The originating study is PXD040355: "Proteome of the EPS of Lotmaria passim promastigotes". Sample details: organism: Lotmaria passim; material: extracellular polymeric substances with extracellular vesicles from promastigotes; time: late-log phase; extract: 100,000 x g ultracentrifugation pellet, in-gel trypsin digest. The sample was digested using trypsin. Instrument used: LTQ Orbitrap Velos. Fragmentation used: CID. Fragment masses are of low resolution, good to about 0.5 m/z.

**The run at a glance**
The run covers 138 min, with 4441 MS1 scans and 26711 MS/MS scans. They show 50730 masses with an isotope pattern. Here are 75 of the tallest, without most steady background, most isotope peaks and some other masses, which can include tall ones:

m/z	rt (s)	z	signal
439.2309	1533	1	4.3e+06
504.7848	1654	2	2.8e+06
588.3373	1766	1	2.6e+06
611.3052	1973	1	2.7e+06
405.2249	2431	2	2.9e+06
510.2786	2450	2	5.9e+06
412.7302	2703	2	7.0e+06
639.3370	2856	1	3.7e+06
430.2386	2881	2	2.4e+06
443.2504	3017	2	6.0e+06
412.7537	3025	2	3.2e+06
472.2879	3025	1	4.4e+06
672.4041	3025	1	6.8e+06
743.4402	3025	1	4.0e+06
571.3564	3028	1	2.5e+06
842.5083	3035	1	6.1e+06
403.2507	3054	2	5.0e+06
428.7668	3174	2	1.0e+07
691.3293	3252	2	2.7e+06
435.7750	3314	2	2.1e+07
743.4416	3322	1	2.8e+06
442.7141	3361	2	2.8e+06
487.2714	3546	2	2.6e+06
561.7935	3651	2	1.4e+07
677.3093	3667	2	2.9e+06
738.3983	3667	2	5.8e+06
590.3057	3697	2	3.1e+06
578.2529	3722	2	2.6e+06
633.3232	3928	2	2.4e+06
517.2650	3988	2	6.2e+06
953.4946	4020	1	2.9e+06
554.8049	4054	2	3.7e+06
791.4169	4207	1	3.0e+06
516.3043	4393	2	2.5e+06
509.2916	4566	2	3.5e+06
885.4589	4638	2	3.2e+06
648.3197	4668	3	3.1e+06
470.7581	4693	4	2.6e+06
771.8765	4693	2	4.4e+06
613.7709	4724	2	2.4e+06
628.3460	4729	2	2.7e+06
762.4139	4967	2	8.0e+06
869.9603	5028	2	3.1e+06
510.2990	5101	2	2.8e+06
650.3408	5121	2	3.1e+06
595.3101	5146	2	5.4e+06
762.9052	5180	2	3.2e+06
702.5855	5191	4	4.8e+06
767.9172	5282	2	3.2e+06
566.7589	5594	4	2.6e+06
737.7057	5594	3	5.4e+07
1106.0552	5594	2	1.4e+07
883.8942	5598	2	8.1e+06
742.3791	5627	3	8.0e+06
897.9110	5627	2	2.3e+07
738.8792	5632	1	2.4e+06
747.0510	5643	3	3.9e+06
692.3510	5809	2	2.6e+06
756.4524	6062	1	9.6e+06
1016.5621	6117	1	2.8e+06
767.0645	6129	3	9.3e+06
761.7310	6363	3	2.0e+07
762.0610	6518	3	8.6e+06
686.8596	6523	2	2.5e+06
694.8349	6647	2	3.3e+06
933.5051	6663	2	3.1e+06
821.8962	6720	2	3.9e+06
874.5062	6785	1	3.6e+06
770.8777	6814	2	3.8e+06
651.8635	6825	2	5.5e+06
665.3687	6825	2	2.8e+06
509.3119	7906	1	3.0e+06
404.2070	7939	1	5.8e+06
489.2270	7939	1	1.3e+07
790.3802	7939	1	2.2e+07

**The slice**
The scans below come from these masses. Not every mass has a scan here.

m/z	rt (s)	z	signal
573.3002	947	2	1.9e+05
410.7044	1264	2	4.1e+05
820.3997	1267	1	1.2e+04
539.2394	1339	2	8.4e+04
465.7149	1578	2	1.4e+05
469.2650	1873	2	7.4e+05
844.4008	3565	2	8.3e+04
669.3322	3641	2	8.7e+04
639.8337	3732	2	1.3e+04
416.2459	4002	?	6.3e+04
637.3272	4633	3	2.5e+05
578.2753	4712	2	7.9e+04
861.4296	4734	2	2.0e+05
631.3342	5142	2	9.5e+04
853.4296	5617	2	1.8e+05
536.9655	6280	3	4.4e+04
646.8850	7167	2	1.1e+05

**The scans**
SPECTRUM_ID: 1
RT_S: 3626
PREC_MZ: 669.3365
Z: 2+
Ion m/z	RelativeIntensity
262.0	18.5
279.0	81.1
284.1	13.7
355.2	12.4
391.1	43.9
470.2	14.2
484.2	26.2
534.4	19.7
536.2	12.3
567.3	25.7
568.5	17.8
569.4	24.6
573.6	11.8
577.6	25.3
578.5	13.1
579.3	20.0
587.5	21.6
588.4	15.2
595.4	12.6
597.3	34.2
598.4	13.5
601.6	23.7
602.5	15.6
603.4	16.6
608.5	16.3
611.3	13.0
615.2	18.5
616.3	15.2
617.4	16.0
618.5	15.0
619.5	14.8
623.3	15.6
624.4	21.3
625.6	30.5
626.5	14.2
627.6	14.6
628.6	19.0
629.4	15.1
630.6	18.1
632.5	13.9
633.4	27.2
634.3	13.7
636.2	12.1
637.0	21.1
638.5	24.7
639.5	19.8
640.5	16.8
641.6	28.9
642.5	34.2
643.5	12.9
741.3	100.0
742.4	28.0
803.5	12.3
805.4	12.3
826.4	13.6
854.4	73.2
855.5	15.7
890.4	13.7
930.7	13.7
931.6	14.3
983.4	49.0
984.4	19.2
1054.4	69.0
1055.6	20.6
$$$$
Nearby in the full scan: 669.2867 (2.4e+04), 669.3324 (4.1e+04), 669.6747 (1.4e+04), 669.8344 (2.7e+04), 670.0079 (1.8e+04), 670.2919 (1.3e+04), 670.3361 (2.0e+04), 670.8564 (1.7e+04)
Marked peaks: 567.3 -> y4 | 741.3 -> y6 +SS | 854.4 -> y7 +L | 983.4 -> y8 +E | 1054.4 -> y9 +A | 284.1 -> b3 +SPV | 355.2 -> b4 +A | 484.2 -> b5 +E | 597.3 -> b6 +L | 579.3 -> b6-18 | 598.4 -> b6 isotope | 742.4 -> y6 isotope | 855.5 -> y7 isotope | 984.4 -> y8 isotope | 1055.6 -> y9 isotope
Best hit: SPVAELSSYQEK, 0.99

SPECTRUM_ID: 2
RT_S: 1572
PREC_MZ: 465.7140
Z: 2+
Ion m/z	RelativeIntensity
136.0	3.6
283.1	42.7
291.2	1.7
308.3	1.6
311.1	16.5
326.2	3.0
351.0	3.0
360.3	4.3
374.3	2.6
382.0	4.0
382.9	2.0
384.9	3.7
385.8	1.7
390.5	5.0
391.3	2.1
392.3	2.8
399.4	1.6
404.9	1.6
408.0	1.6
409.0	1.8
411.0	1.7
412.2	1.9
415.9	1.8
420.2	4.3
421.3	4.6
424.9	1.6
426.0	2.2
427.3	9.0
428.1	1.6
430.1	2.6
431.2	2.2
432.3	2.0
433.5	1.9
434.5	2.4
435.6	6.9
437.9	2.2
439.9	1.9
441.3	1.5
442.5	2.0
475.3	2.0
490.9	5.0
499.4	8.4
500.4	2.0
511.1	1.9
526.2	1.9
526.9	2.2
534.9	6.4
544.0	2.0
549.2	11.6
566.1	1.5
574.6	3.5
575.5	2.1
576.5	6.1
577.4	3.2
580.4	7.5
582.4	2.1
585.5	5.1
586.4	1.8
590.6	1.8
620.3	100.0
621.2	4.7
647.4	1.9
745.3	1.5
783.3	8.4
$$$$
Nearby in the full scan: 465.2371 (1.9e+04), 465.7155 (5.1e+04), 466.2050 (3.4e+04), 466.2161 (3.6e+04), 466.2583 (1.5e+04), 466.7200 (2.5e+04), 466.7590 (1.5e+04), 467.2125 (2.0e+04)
Marked peaks: 420.2 -> y4 | 549.2 -> y5 +E | 620.3 -> y6 +A | 783.3 -> y7 +Y | 311.1 -> b2 +FY | 382.0 -> b3 +A | 283.1 -> a2 | 136.0 -> imm(Y) | 621.2 -> y6 isotope
Best hit: FYAEEGSK, 0.95

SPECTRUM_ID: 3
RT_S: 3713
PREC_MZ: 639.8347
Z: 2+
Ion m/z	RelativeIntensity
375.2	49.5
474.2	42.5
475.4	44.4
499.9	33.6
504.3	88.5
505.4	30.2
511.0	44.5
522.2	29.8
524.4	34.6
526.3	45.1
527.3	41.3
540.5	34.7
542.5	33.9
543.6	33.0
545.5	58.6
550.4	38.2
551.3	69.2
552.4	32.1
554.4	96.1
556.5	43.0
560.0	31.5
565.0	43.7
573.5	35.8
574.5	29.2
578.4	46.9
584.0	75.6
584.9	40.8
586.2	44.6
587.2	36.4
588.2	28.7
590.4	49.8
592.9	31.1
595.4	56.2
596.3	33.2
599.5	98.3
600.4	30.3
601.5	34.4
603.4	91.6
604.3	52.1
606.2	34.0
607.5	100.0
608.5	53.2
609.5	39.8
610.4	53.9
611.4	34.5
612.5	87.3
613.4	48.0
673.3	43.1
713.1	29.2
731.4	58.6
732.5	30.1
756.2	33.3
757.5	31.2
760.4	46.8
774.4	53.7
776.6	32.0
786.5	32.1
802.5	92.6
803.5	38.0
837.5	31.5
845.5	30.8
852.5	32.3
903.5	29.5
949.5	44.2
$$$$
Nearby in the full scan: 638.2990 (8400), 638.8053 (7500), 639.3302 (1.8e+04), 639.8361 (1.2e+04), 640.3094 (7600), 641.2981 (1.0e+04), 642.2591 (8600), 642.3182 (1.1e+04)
Marked peaks: 375.2 -> y3 +SLR | 504.3 -> y4 +E | 603.4 -> y5 +V | 731.4 -> y6 +Q | 802.5 -> y7 +A | 949.5 -> y8 +M(ox) | 774.4 -> b8 | 903.5 -> b9 +E | 505.4 -> y4 isotope | 732.5 -> y6 isotope | 803.5 -> y7 isotope
Best hit: GLSAM(ox)AQVESLR as its M+1 isotope, 0.99

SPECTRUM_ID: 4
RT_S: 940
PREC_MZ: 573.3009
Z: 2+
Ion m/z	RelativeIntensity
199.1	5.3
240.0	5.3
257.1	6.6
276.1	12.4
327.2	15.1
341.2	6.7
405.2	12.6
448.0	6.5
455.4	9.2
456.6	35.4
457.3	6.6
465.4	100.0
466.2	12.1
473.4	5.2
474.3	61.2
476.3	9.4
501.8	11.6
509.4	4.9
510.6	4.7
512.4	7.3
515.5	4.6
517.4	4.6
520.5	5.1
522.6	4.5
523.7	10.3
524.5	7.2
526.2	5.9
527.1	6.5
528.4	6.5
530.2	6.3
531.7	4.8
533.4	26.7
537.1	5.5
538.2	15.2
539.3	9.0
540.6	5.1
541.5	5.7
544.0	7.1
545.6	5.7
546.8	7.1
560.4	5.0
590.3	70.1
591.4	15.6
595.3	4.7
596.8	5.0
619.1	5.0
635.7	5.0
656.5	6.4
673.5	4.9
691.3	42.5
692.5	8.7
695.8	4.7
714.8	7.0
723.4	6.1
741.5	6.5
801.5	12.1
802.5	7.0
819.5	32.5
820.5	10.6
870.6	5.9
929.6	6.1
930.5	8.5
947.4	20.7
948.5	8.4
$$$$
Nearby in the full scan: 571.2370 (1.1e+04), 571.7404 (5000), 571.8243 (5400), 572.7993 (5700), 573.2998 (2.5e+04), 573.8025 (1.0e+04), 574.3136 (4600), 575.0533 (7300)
Marked peaks: 276.1 -> y2 +TR | 405.2 -> y3 +E | 476.3 -> y4 +A | 533.4 -> y5 +G | 590.3 -> y6 +G | 691.3 -> y7 +T | 819.5 -> y8 +Q | 947.4 -> y9 +Q | 474.3 -> y9(2+) | 523.7 -> y10(2+) +V | 199.1 -> b2 +VV | 327.2 -> b3 +Q | 455.4 -> b4 +Q | 741.5 -> b8 | 870.6 -> b9 +E | 673.5 -> y7-18 | 801.5 -> y8-18 | 929.6 -> y9-18 | 930.5 -> y9-17 | 465.4 -> y9-18(2+) | 538.2 -> b5-18 | 595.3 -> b6-18 | 723.4 -> b8-18 | 591.4 -> y6 isotope | 692.5 -> y7 isotope | 820.5 -> y8 isotope | 948.5 -> y9 isotope
Best hit: VVQQTGGAETR, 0.99

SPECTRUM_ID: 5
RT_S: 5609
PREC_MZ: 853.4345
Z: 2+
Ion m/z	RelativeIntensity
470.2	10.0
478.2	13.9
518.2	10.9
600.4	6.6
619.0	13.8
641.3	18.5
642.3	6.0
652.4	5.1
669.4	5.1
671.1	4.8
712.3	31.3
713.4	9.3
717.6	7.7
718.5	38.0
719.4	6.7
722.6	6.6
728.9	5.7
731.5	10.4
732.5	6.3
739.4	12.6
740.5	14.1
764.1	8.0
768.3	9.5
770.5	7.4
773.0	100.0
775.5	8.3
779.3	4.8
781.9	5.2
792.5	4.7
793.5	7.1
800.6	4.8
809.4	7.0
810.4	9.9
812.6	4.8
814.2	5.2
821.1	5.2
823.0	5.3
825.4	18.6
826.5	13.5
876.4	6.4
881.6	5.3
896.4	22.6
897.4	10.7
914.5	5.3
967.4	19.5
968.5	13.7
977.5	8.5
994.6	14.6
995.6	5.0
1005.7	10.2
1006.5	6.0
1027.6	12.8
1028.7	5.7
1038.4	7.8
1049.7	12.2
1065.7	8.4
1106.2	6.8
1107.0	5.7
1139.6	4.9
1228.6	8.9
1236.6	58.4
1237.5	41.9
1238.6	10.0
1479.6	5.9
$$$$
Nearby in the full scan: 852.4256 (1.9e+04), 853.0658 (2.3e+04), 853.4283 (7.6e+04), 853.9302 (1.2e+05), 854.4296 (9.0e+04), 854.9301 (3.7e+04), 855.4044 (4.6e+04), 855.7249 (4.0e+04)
Marked peaks: 478.2 -> y4 | 641.3 -> y5 +Y | 712.3 -> y6 +A | 825.4 -> y7 +I | 896.4 -> y8 +A | 967.4 -> y9 +A | 1038.4 -> y10 +A | 1139.6 -> y11 +T | 1236.6 -> y12 +P | 619.0 -> y12(2+) | 1479.6 -> y14 +NE | 740.5 -> y14(2+) | 470.2 -> b4 | 739.4 -> b7 +PTA | 810.4 -> b8 +A | 881.6 -> b9 +A | 994.6 -> b10 +I | 1065.7 -> b11 +A | 1228.6 -> b12 +Y | 731.5 -> y14-18(2+) | 792.5 -> b8-18 | 793.5 -> b8-17 | 977.5 -> b10-17 | 642.3 -> y5 isotope | 713.4 -> y6 isotope | 897.4 -> y8 isotope | 968.5 -> y9 isotope | 995.6 -> b10 isotope | 1237.5 -> y12 isotope
Best hit: IINEPTAAAIAYGMDR, 0.99

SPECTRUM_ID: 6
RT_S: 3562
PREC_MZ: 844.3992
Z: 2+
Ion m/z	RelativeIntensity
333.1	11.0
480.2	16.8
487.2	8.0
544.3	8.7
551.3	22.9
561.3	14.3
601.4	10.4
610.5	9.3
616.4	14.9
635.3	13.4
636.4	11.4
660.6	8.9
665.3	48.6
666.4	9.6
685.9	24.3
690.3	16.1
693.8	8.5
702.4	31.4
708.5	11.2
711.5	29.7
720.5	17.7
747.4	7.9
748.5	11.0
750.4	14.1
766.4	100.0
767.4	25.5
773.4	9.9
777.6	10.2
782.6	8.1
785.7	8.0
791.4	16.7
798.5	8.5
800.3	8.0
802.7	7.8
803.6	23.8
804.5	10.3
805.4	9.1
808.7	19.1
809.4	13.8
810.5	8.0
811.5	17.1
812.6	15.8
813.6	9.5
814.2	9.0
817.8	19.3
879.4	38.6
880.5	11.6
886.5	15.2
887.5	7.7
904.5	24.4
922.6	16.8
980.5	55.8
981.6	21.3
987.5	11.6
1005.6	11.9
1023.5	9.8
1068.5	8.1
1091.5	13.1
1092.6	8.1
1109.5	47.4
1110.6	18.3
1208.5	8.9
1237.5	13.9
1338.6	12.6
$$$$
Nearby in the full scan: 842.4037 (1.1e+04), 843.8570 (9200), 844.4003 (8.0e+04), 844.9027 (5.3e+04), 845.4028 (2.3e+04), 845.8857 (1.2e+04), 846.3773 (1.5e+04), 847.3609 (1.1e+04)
Marked peaks: 333.1 -> y3 +SAR | 480.2 -> y4 +M(ox) | 551.3 -> y5 +A | 665.3 -> y6 +N | 766.4 -> y7 +T | 879.4 -> y8 +L | 980.5 -> y9 +T | 1109.5 -> y10 +E | 1237.5 -> y11 +Q | 1338.6 -> y12 +T | 720.5 -> y13(2+) +T | 809.4 -> b7 | 922.6 -> b8 +L | 1023.5 -> b9 +T | 1208.5 -> b11 +NA | 1091.5 -> y10-18 | 561.3 -> b5-18 | 690.3 -> b6-18 | 791.4 -> b7-18 | 904.5 -> b8-18 | 1005.6 -> b9-18 | 666.4 -> y6 isotope | 767.4 -> y7 isotope | 810.5 -> b7 isotope | 880.5 -> y8 isotope | 981.6 -> y9 isotope | 1092.6 -> y10-18 isotope | 1110.6 -> y10 isotope
Best hit: TFTTQETLTNAM(ox)SAR, 0.99

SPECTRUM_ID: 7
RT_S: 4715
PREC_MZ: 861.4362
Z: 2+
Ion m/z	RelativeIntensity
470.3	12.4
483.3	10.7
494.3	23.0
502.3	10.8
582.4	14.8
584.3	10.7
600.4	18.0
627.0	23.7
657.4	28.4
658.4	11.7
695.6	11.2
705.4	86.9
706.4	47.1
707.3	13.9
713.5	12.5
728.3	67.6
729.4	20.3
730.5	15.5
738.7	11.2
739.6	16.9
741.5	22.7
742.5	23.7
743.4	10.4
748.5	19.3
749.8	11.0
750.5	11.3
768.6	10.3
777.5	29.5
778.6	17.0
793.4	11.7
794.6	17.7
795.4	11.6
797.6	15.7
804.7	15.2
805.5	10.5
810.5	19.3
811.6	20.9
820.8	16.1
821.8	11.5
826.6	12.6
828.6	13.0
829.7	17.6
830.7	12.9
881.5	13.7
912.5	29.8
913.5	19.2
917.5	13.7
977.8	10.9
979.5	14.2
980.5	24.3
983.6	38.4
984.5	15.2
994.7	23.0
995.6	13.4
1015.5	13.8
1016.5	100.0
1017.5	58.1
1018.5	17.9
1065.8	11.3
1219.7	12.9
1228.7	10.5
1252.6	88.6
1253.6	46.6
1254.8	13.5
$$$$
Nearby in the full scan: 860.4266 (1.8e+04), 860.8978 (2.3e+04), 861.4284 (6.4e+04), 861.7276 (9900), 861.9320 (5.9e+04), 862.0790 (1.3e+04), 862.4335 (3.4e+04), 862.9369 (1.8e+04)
Against scan 5, the neutral mass is about 16.00 Da heavier. Shared peaks include scan 5's b4, b8, b9, b10 and b12. Moved by the same mass: that scan's y4 to 494.3, y5 to 657.4, y6 to 728.3, y8 to 912.5, y9 to 983.6.
Marked peaks: 494.3 -> y4 | 657.4 -> y5 +Y | 728.3 -> y6 +A | 912.5 -> y8 +AI | 983.6 -> y9 +A | 1252.6 -> y12 +PTA | 627.0 -> y12(2+) | 748.5 -> y14(2+) +NE | 470.3 -> b4 | 810.5 -> b8 | 881.5 -> b9 +A | 994.7 -> b10 +I | 1228.7 -> b12 +AY | 793.4 -> b8-17 | 739.6 -> b7 or y14-18(2+) | 658.4 -> y5 isotope | 729.4 -> y6 isotope | 913.5 -> y8 isotope | 984.5 -> y9 isotope | 995.6 -> b10 isotope | 1253.6 -> y12 isotope
Best hit: IINEPTAAAIAYGM(ox)DR, 0.99

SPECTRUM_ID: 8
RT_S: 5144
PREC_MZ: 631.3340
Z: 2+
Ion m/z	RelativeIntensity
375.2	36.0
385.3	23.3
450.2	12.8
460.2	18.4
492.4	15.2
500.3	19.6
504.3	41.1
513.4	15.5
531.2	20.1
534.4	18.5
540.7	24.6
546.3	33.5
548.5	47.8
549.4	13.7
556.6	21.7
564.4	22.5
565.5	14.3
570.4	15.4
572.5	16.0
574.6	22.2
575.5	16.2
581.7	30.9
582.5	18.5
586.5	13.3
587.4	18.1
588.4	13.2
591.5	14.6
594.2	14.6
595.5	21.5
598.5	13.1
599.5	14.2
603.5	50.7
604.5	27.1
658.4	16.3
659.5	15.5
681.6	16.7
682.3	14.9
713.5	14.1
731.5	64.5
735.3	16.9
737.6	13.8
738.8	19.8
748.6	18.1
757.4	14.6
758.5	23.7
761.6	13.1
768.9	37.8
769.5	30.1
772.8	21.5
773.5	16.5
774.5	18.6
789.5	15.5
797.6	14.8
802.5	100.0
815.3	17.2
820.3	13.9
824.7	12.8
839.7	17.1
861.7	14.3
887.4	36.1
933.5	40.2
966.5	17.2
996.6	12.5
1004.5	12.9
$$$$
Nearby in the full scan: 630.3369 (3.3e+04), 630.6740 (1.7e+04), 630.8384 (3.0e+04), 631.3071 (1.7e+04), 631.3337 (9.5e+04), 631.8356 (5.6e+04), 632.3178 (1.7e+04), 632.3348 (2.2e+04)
Marked peaks: 375.2 -> y3 +SLR | 504.3 -> y4 +E | 603.5 -> y5 +V | 731.5 -> y6 +Q | 802.5 -> y7 +A | 933.5 -> y8 +M | 1004.5 -> y9 +A | 546.3 -> y10(2+) +S | 460.2 -> b5 | 531.2 -> b6 +A | 758.5 -> b8 +QV | 887.4 -> b9 +E
Best hit: GLSAMAQVESLR, 0.99

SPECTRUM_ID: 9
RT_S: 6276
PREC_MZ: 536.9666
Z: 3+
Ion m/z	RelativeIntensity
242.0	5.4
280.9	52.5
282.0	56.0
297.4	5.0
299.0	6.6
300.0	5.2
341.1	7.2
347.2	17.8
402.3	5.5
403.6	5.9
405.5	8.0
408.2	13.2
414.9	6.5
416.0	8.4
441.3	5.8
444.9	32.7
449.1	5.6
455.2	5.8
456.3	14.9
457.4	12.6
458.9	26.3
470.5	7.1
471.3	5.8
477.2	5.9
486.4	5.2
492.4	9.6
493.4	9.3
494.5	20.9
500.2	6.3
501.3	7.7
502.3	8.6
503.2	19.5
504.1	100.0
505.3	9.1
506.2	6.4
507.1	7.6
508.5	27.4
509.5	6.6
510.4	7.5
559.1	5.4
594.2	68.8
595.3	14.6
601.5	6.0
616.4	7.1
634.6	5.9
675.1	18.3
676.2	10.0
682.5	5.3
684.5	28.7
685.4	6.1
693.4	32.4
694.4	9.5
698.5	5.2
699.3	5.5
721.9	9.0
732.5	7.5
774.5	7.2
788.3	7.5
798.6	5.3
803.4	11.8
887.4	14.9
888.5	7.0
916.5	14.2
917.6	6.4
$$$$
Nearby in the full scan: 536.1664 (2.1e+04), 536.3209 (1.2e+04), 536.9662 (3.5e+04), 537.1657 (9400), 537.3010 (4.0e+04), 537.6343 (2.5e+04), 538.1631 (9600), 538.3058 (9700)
Marked peaks: 408.2 -> y3 +M(ox)NK | 594.2 -> y5 +AD | 693.4 -> y6 +V | 347.2 -> y6(2+) | 477.2 -> y8(2+) +FL | 684.5 -> y12(2+) | 486.4 -> b4 | 803.4 -> b7 +IGF | 402.3 -> b7(2+) | 916.5 -> b8 +L | 458.9 -> b8(2+) | 508.5 -> b9(2+) +V | 601.5 -> b11(2+) +AD | 788.3 -> y7-18 | 595.3 -> y5 isotope | 694.4 -> y6 isotope | 917.6 -> b8 isotope
Best hit: LKPFIGFLVADM(ox)NK, 0.99

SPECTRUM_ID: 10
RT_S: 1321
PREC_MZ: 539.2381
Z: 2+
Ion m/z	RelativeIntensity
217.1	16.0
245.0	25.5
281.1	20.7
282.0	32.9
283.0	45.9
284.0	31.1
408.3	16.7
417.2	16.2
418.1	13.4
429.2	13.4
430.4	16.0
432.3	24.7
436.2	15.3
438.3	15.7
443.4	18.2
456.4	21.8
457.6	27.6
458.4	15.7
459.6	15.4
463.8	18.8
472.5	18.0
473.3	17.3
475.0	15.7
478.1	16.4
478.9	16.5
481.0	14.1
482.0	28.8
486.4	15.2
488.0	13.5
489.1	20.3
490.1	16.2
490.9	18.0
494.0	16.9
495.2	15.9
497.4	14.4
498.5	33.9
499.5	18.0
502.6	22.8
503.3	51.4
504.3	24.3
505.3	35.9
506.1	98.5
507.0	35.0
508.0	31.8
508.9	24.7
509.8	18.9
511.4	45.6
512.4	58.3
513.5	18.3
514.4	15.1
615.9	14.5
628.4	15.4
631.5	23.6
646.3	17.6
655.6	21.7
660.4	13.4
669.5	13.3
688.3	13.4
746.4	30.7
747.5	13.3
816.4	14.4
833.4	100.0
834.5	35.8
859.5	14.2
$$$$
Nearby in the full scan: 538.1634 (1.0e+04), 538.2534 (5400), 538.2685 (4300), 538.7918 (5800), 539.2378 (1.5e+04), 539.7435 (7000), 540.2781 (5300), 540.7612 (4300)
Marked peaks: 432.3 -> y4 | 503.3 -> y5 +A | 631.5 -> y6 +Q | 746.4 -> y7 +D | 833.4 -> y8 +S | 482.0 -> y9(2+) +E | 245.0 -> b2 +DE | 646.3 -> b6 | 429.2 -> b4-18 | 217.1 -> a2 | 816.4 -> b8 or y8-17 | 747.5 -> y7 isotope | 834.5 -> y8 isotope
Best hit: DESDQAGLDK, 0.99

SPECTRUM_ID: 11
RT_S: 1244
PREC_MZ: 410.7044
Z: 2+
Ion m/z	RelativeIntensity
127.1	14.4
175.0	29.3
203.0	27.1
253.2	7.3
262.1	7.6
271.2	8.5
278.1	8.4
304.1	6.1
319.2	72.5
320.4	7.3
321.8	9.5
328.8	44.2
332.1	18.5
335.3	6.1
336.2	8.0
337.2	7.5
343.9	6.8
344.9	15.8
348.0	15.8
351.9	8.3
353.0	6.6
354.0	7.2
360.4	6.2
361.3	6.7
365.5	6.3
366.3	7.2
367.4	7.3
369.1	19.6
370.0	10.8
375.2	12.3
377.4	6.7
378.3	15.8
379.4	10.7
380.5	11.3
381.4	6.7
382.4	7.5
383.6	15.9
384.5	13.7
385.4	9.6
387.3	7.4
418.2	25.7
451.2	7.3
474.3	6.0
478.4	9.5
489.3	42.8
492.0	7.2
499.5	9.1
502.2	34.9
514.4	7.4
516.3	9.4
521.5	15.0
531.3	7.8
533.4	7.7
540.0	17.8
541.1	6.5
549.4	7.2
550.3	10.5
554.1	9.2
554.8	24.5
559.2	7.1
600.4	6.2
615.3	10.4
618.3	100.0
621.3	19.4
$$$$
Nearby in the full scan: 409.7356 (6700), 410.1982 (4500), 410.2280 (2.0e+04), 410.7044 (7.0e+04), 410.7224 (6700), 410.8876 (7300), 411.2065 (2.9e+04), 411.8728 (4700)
Marked peaks: 262.1 -> y2 +SR | 319.2 -> y3 +G | 418.2 -> y4 +V | 489.3 -> y5 +A | 618.3 -> y6 +E | 203.0 -> b2 +AM | 332.1 -> b3 +E | 502.2 -> b5 +AV | 559.2 -> b6 +G | 304.1 -> a3 | 474.3 -> a5 | 531.3 -> a6 | 175.0 -> a2 or y1 | 375.2 -> y7(2+) or a4
Best hit: AMEAVGSR, 0.99

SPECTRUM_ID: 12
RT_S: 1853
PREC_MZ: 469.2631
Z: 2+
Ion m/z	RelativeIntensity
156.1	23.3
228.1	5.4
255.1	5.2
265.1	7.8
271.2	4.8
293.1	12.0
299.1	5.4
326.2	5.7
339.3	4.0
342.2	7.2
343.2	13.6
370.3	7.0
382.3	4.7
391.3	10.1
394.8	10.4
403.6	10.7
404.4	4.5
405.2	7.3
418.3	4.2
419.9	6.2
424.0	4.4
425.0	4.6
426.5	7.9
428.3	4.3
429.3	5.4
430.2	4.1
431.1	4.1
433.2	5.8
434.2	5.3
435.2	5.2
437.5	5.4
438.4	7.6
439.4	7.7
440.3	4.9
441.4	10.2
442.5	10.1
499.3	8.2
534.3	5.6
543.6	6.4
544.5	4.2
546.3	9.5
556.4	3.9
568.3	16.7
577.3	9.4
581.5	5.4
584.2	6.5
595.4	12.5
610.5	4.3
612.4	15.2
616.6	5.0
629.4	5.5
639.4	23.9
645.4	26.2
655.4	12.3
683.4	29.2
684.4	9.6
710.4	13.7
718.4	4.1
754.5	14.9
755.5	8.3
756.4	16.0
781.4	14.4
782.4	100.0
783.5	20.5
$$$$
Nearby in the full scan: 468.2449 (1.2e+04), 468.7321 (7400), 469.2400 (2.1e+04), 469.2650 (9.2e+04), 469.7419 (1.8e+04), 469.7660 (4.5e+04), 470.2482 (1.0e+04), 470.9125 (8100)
Marked peaks: 156.1 -> y1 +H | 255.1 -> y2 +V | 439.4 -> y4 +IA | 595.4 -> y6 +VG | 710.4 -> y7 +D | 781.4 -> y8 +A | 391.3 -> y8(2+) | 228.1 -> b2 +RA | 343.2 -> b3 +D | 499.3 -> b5 +VG | 612.4 -> b6 +I | 683.4 -> b7 +A | 782.4 -> b8 +V | 577.3 -> y6-18 | 655.4 -> a7 | 754.5 -> a8 | 684.4 -> b7 isotope | 783.5 -> b8 isotope
Best hit: RADVGIAVH, 0.99

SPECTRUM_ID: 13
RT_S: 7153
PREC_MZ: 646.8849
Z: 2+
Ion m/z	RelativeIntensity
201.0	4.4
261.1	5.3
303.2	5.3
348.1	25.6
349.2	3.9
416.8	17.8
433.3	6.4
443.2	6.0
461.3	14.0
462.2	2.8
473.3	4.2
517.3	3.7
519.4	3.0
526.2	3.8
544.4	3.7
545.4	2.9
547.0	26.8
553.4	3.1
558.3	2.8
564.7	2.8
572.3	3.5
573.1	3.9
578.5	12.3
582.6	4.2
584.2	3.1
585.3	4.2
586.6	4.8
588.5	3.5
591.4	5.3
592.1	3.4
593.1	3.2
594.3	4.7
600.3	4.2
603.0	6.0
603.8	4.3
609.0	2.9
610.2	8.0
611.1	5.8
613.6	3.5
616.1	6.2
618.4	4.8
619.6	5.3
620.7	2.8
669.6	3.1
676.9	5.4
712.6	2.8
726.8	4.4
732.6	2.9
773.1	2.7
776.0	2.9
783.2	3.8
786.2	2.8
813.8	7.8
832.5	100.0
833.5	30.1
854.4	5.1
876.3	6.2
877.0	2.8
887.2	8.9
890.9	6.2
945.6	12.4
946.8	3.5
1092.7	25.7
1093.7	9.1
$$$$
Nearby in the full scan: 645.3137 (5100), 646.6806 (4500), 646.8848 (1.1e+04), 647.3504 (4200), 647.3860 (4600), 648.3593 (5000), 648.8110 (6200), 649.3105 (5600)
Marked peaks: 832.5 -> y7 | 416.8 -> y7(2+) | 945.6 -> y8 +L | 1092.7 -> y9 +F | 547.0 -> y9(2+) | 201.0 -> b2 +SI | 348.1 -> b3 +F | 461.3 -> b4 +L | 558.3 -> b5 +P | 443.2 -> b4-18 | 433.3 -> a4 | 462.2 -> b4 isotope | 833.5 -> y7 isotope | 946.8 -> y8 isotope | 1093.7 -> y9 isotope
Best hit: SIFLPLNTFLK, 0.98

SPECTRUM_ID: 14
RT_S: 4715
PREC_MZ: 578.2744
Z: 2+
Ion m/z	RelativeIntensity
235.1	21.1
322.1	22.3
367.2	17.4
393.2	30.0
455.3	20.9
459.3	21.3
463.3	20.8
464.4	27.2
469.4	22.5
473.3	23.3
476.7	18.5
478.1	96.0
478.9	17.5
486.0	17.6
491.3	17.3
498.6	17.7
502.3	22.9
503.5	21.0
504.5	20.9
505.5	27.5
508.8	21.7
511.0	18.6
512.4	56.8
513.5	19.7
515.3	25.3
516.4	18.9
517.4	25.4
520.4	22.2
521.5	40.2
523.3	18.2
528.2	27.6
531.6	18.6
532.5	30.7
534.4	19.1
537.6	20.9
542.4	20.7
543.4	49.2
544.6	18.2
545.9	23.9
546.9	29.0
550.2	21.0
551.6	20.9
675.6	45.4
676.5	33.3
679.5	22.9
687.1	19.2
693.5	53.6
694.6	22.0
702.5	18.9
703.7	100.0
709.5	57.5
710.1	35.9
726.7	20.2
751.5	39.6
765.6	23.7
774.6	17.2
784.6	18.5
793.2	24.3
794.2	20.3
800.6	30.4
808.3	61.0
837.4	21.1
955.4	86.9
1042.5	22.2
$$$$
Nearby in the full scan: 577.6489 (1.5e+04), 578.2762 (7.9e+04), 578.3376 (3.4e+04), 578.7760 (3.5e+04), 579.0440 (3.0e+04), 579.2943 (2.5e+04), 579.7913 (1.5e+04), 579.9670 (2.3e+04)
Marked peaks: 322.1 -> y2 +FR | 393.2 -> y3 +A | 464.4 -> y4 +A | 693.5 -> y6 +DN | 808.3 -> y7 +D | 955.4 -> y8 +F | 478.1 -> y8(2+) | 1042.5 -> y9 +S | 463.3 -> b4 | 694.6 -> y6 isotope
Best hit: LSFDDNAAFR, 0.99

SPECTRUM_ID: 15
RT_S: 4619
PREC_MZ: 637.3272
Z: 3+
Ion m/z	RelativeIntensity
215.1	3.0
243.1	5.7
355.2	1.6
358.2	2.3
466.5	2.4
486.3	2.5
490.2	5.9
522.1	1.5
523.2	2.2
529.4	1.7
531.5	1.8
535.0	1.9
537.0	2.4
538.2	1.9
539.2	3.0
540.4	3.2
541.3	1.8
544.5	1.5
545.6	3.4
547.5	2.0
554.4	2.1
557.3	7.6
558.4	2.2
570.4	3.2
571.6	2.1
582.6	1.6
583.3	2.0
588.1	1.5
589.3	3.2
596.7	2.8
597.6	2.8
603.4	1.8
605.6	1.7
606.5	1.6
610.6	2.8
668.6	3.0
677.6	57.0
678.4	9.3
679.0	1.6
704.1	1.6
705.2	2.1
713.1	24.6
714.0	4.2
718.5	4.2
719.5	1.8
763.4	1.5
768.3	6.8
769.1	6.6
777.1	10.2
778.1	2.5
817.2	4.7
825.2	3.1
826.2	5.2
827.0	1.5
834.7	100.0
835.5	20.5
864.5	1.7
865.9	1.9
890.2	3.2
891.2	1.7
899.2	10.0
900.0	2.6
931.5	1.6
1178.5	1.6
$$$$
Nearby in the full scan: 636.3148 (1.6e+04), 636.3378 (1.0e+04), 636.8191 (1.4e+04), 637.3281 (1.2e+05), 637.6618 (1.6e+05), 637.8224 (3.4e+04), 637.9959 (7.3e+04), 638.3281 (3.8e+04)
Marked peaks: 589.3 -> y5 | 718.5 -> y6 +E | 466.5 -> y8(2+) +NV | 677.6 -> y12(2+) | 713.1 -> y13(2+) +A | 777.1 -> y14(2+) +Q | 834.7 -> y15(2+) +D | 899.2 -> y16(2+) +E | 243.1 -> b2 +LE | 358.2 -> b3 +D | 486.3 -> b4 +Q | 557.3 -> b5 +A | 596.7 -> b11(2+) | 539.2 -> b5-18 | 215.1 -> a2 | 558.4 -> b5 isotope | 719.5 -> y6 isotope
Best hit: LEDQAPSTHNVEVPFVK, 0.99

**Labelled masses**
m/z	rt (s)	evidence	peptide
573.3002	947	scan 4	VVQQTGGAETR
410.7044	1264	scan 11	AMEAVGSR
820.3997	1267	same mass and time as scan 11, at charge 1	AMEAVGSR
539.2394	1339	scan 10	DESDQAGLDK
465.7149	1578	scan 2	FYAEEGSK
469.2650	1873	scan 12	RADVGIAVH
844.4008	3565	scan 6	TFTTQETLTNAM(ox)SAR
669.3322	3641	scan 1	SPVAELSSYQEK
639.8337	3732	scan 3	GLSAM(ox)AQVESLR as its M+1 isotope
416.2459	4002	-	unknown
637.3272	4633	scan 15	LEDQAPSTHNVEVPFVK
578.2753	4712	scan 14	LSFDDNAAFR
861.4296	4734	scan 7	IINEPTAAAIAYGM(ox)DR
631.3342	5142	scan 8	GLSAMAQVESLR
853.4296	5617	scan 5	IINEPTAAAIAYGMDR
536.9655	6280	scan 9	LKPFIGFLVADM(ox)NK
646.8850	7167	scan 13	SIFLPLNTFLK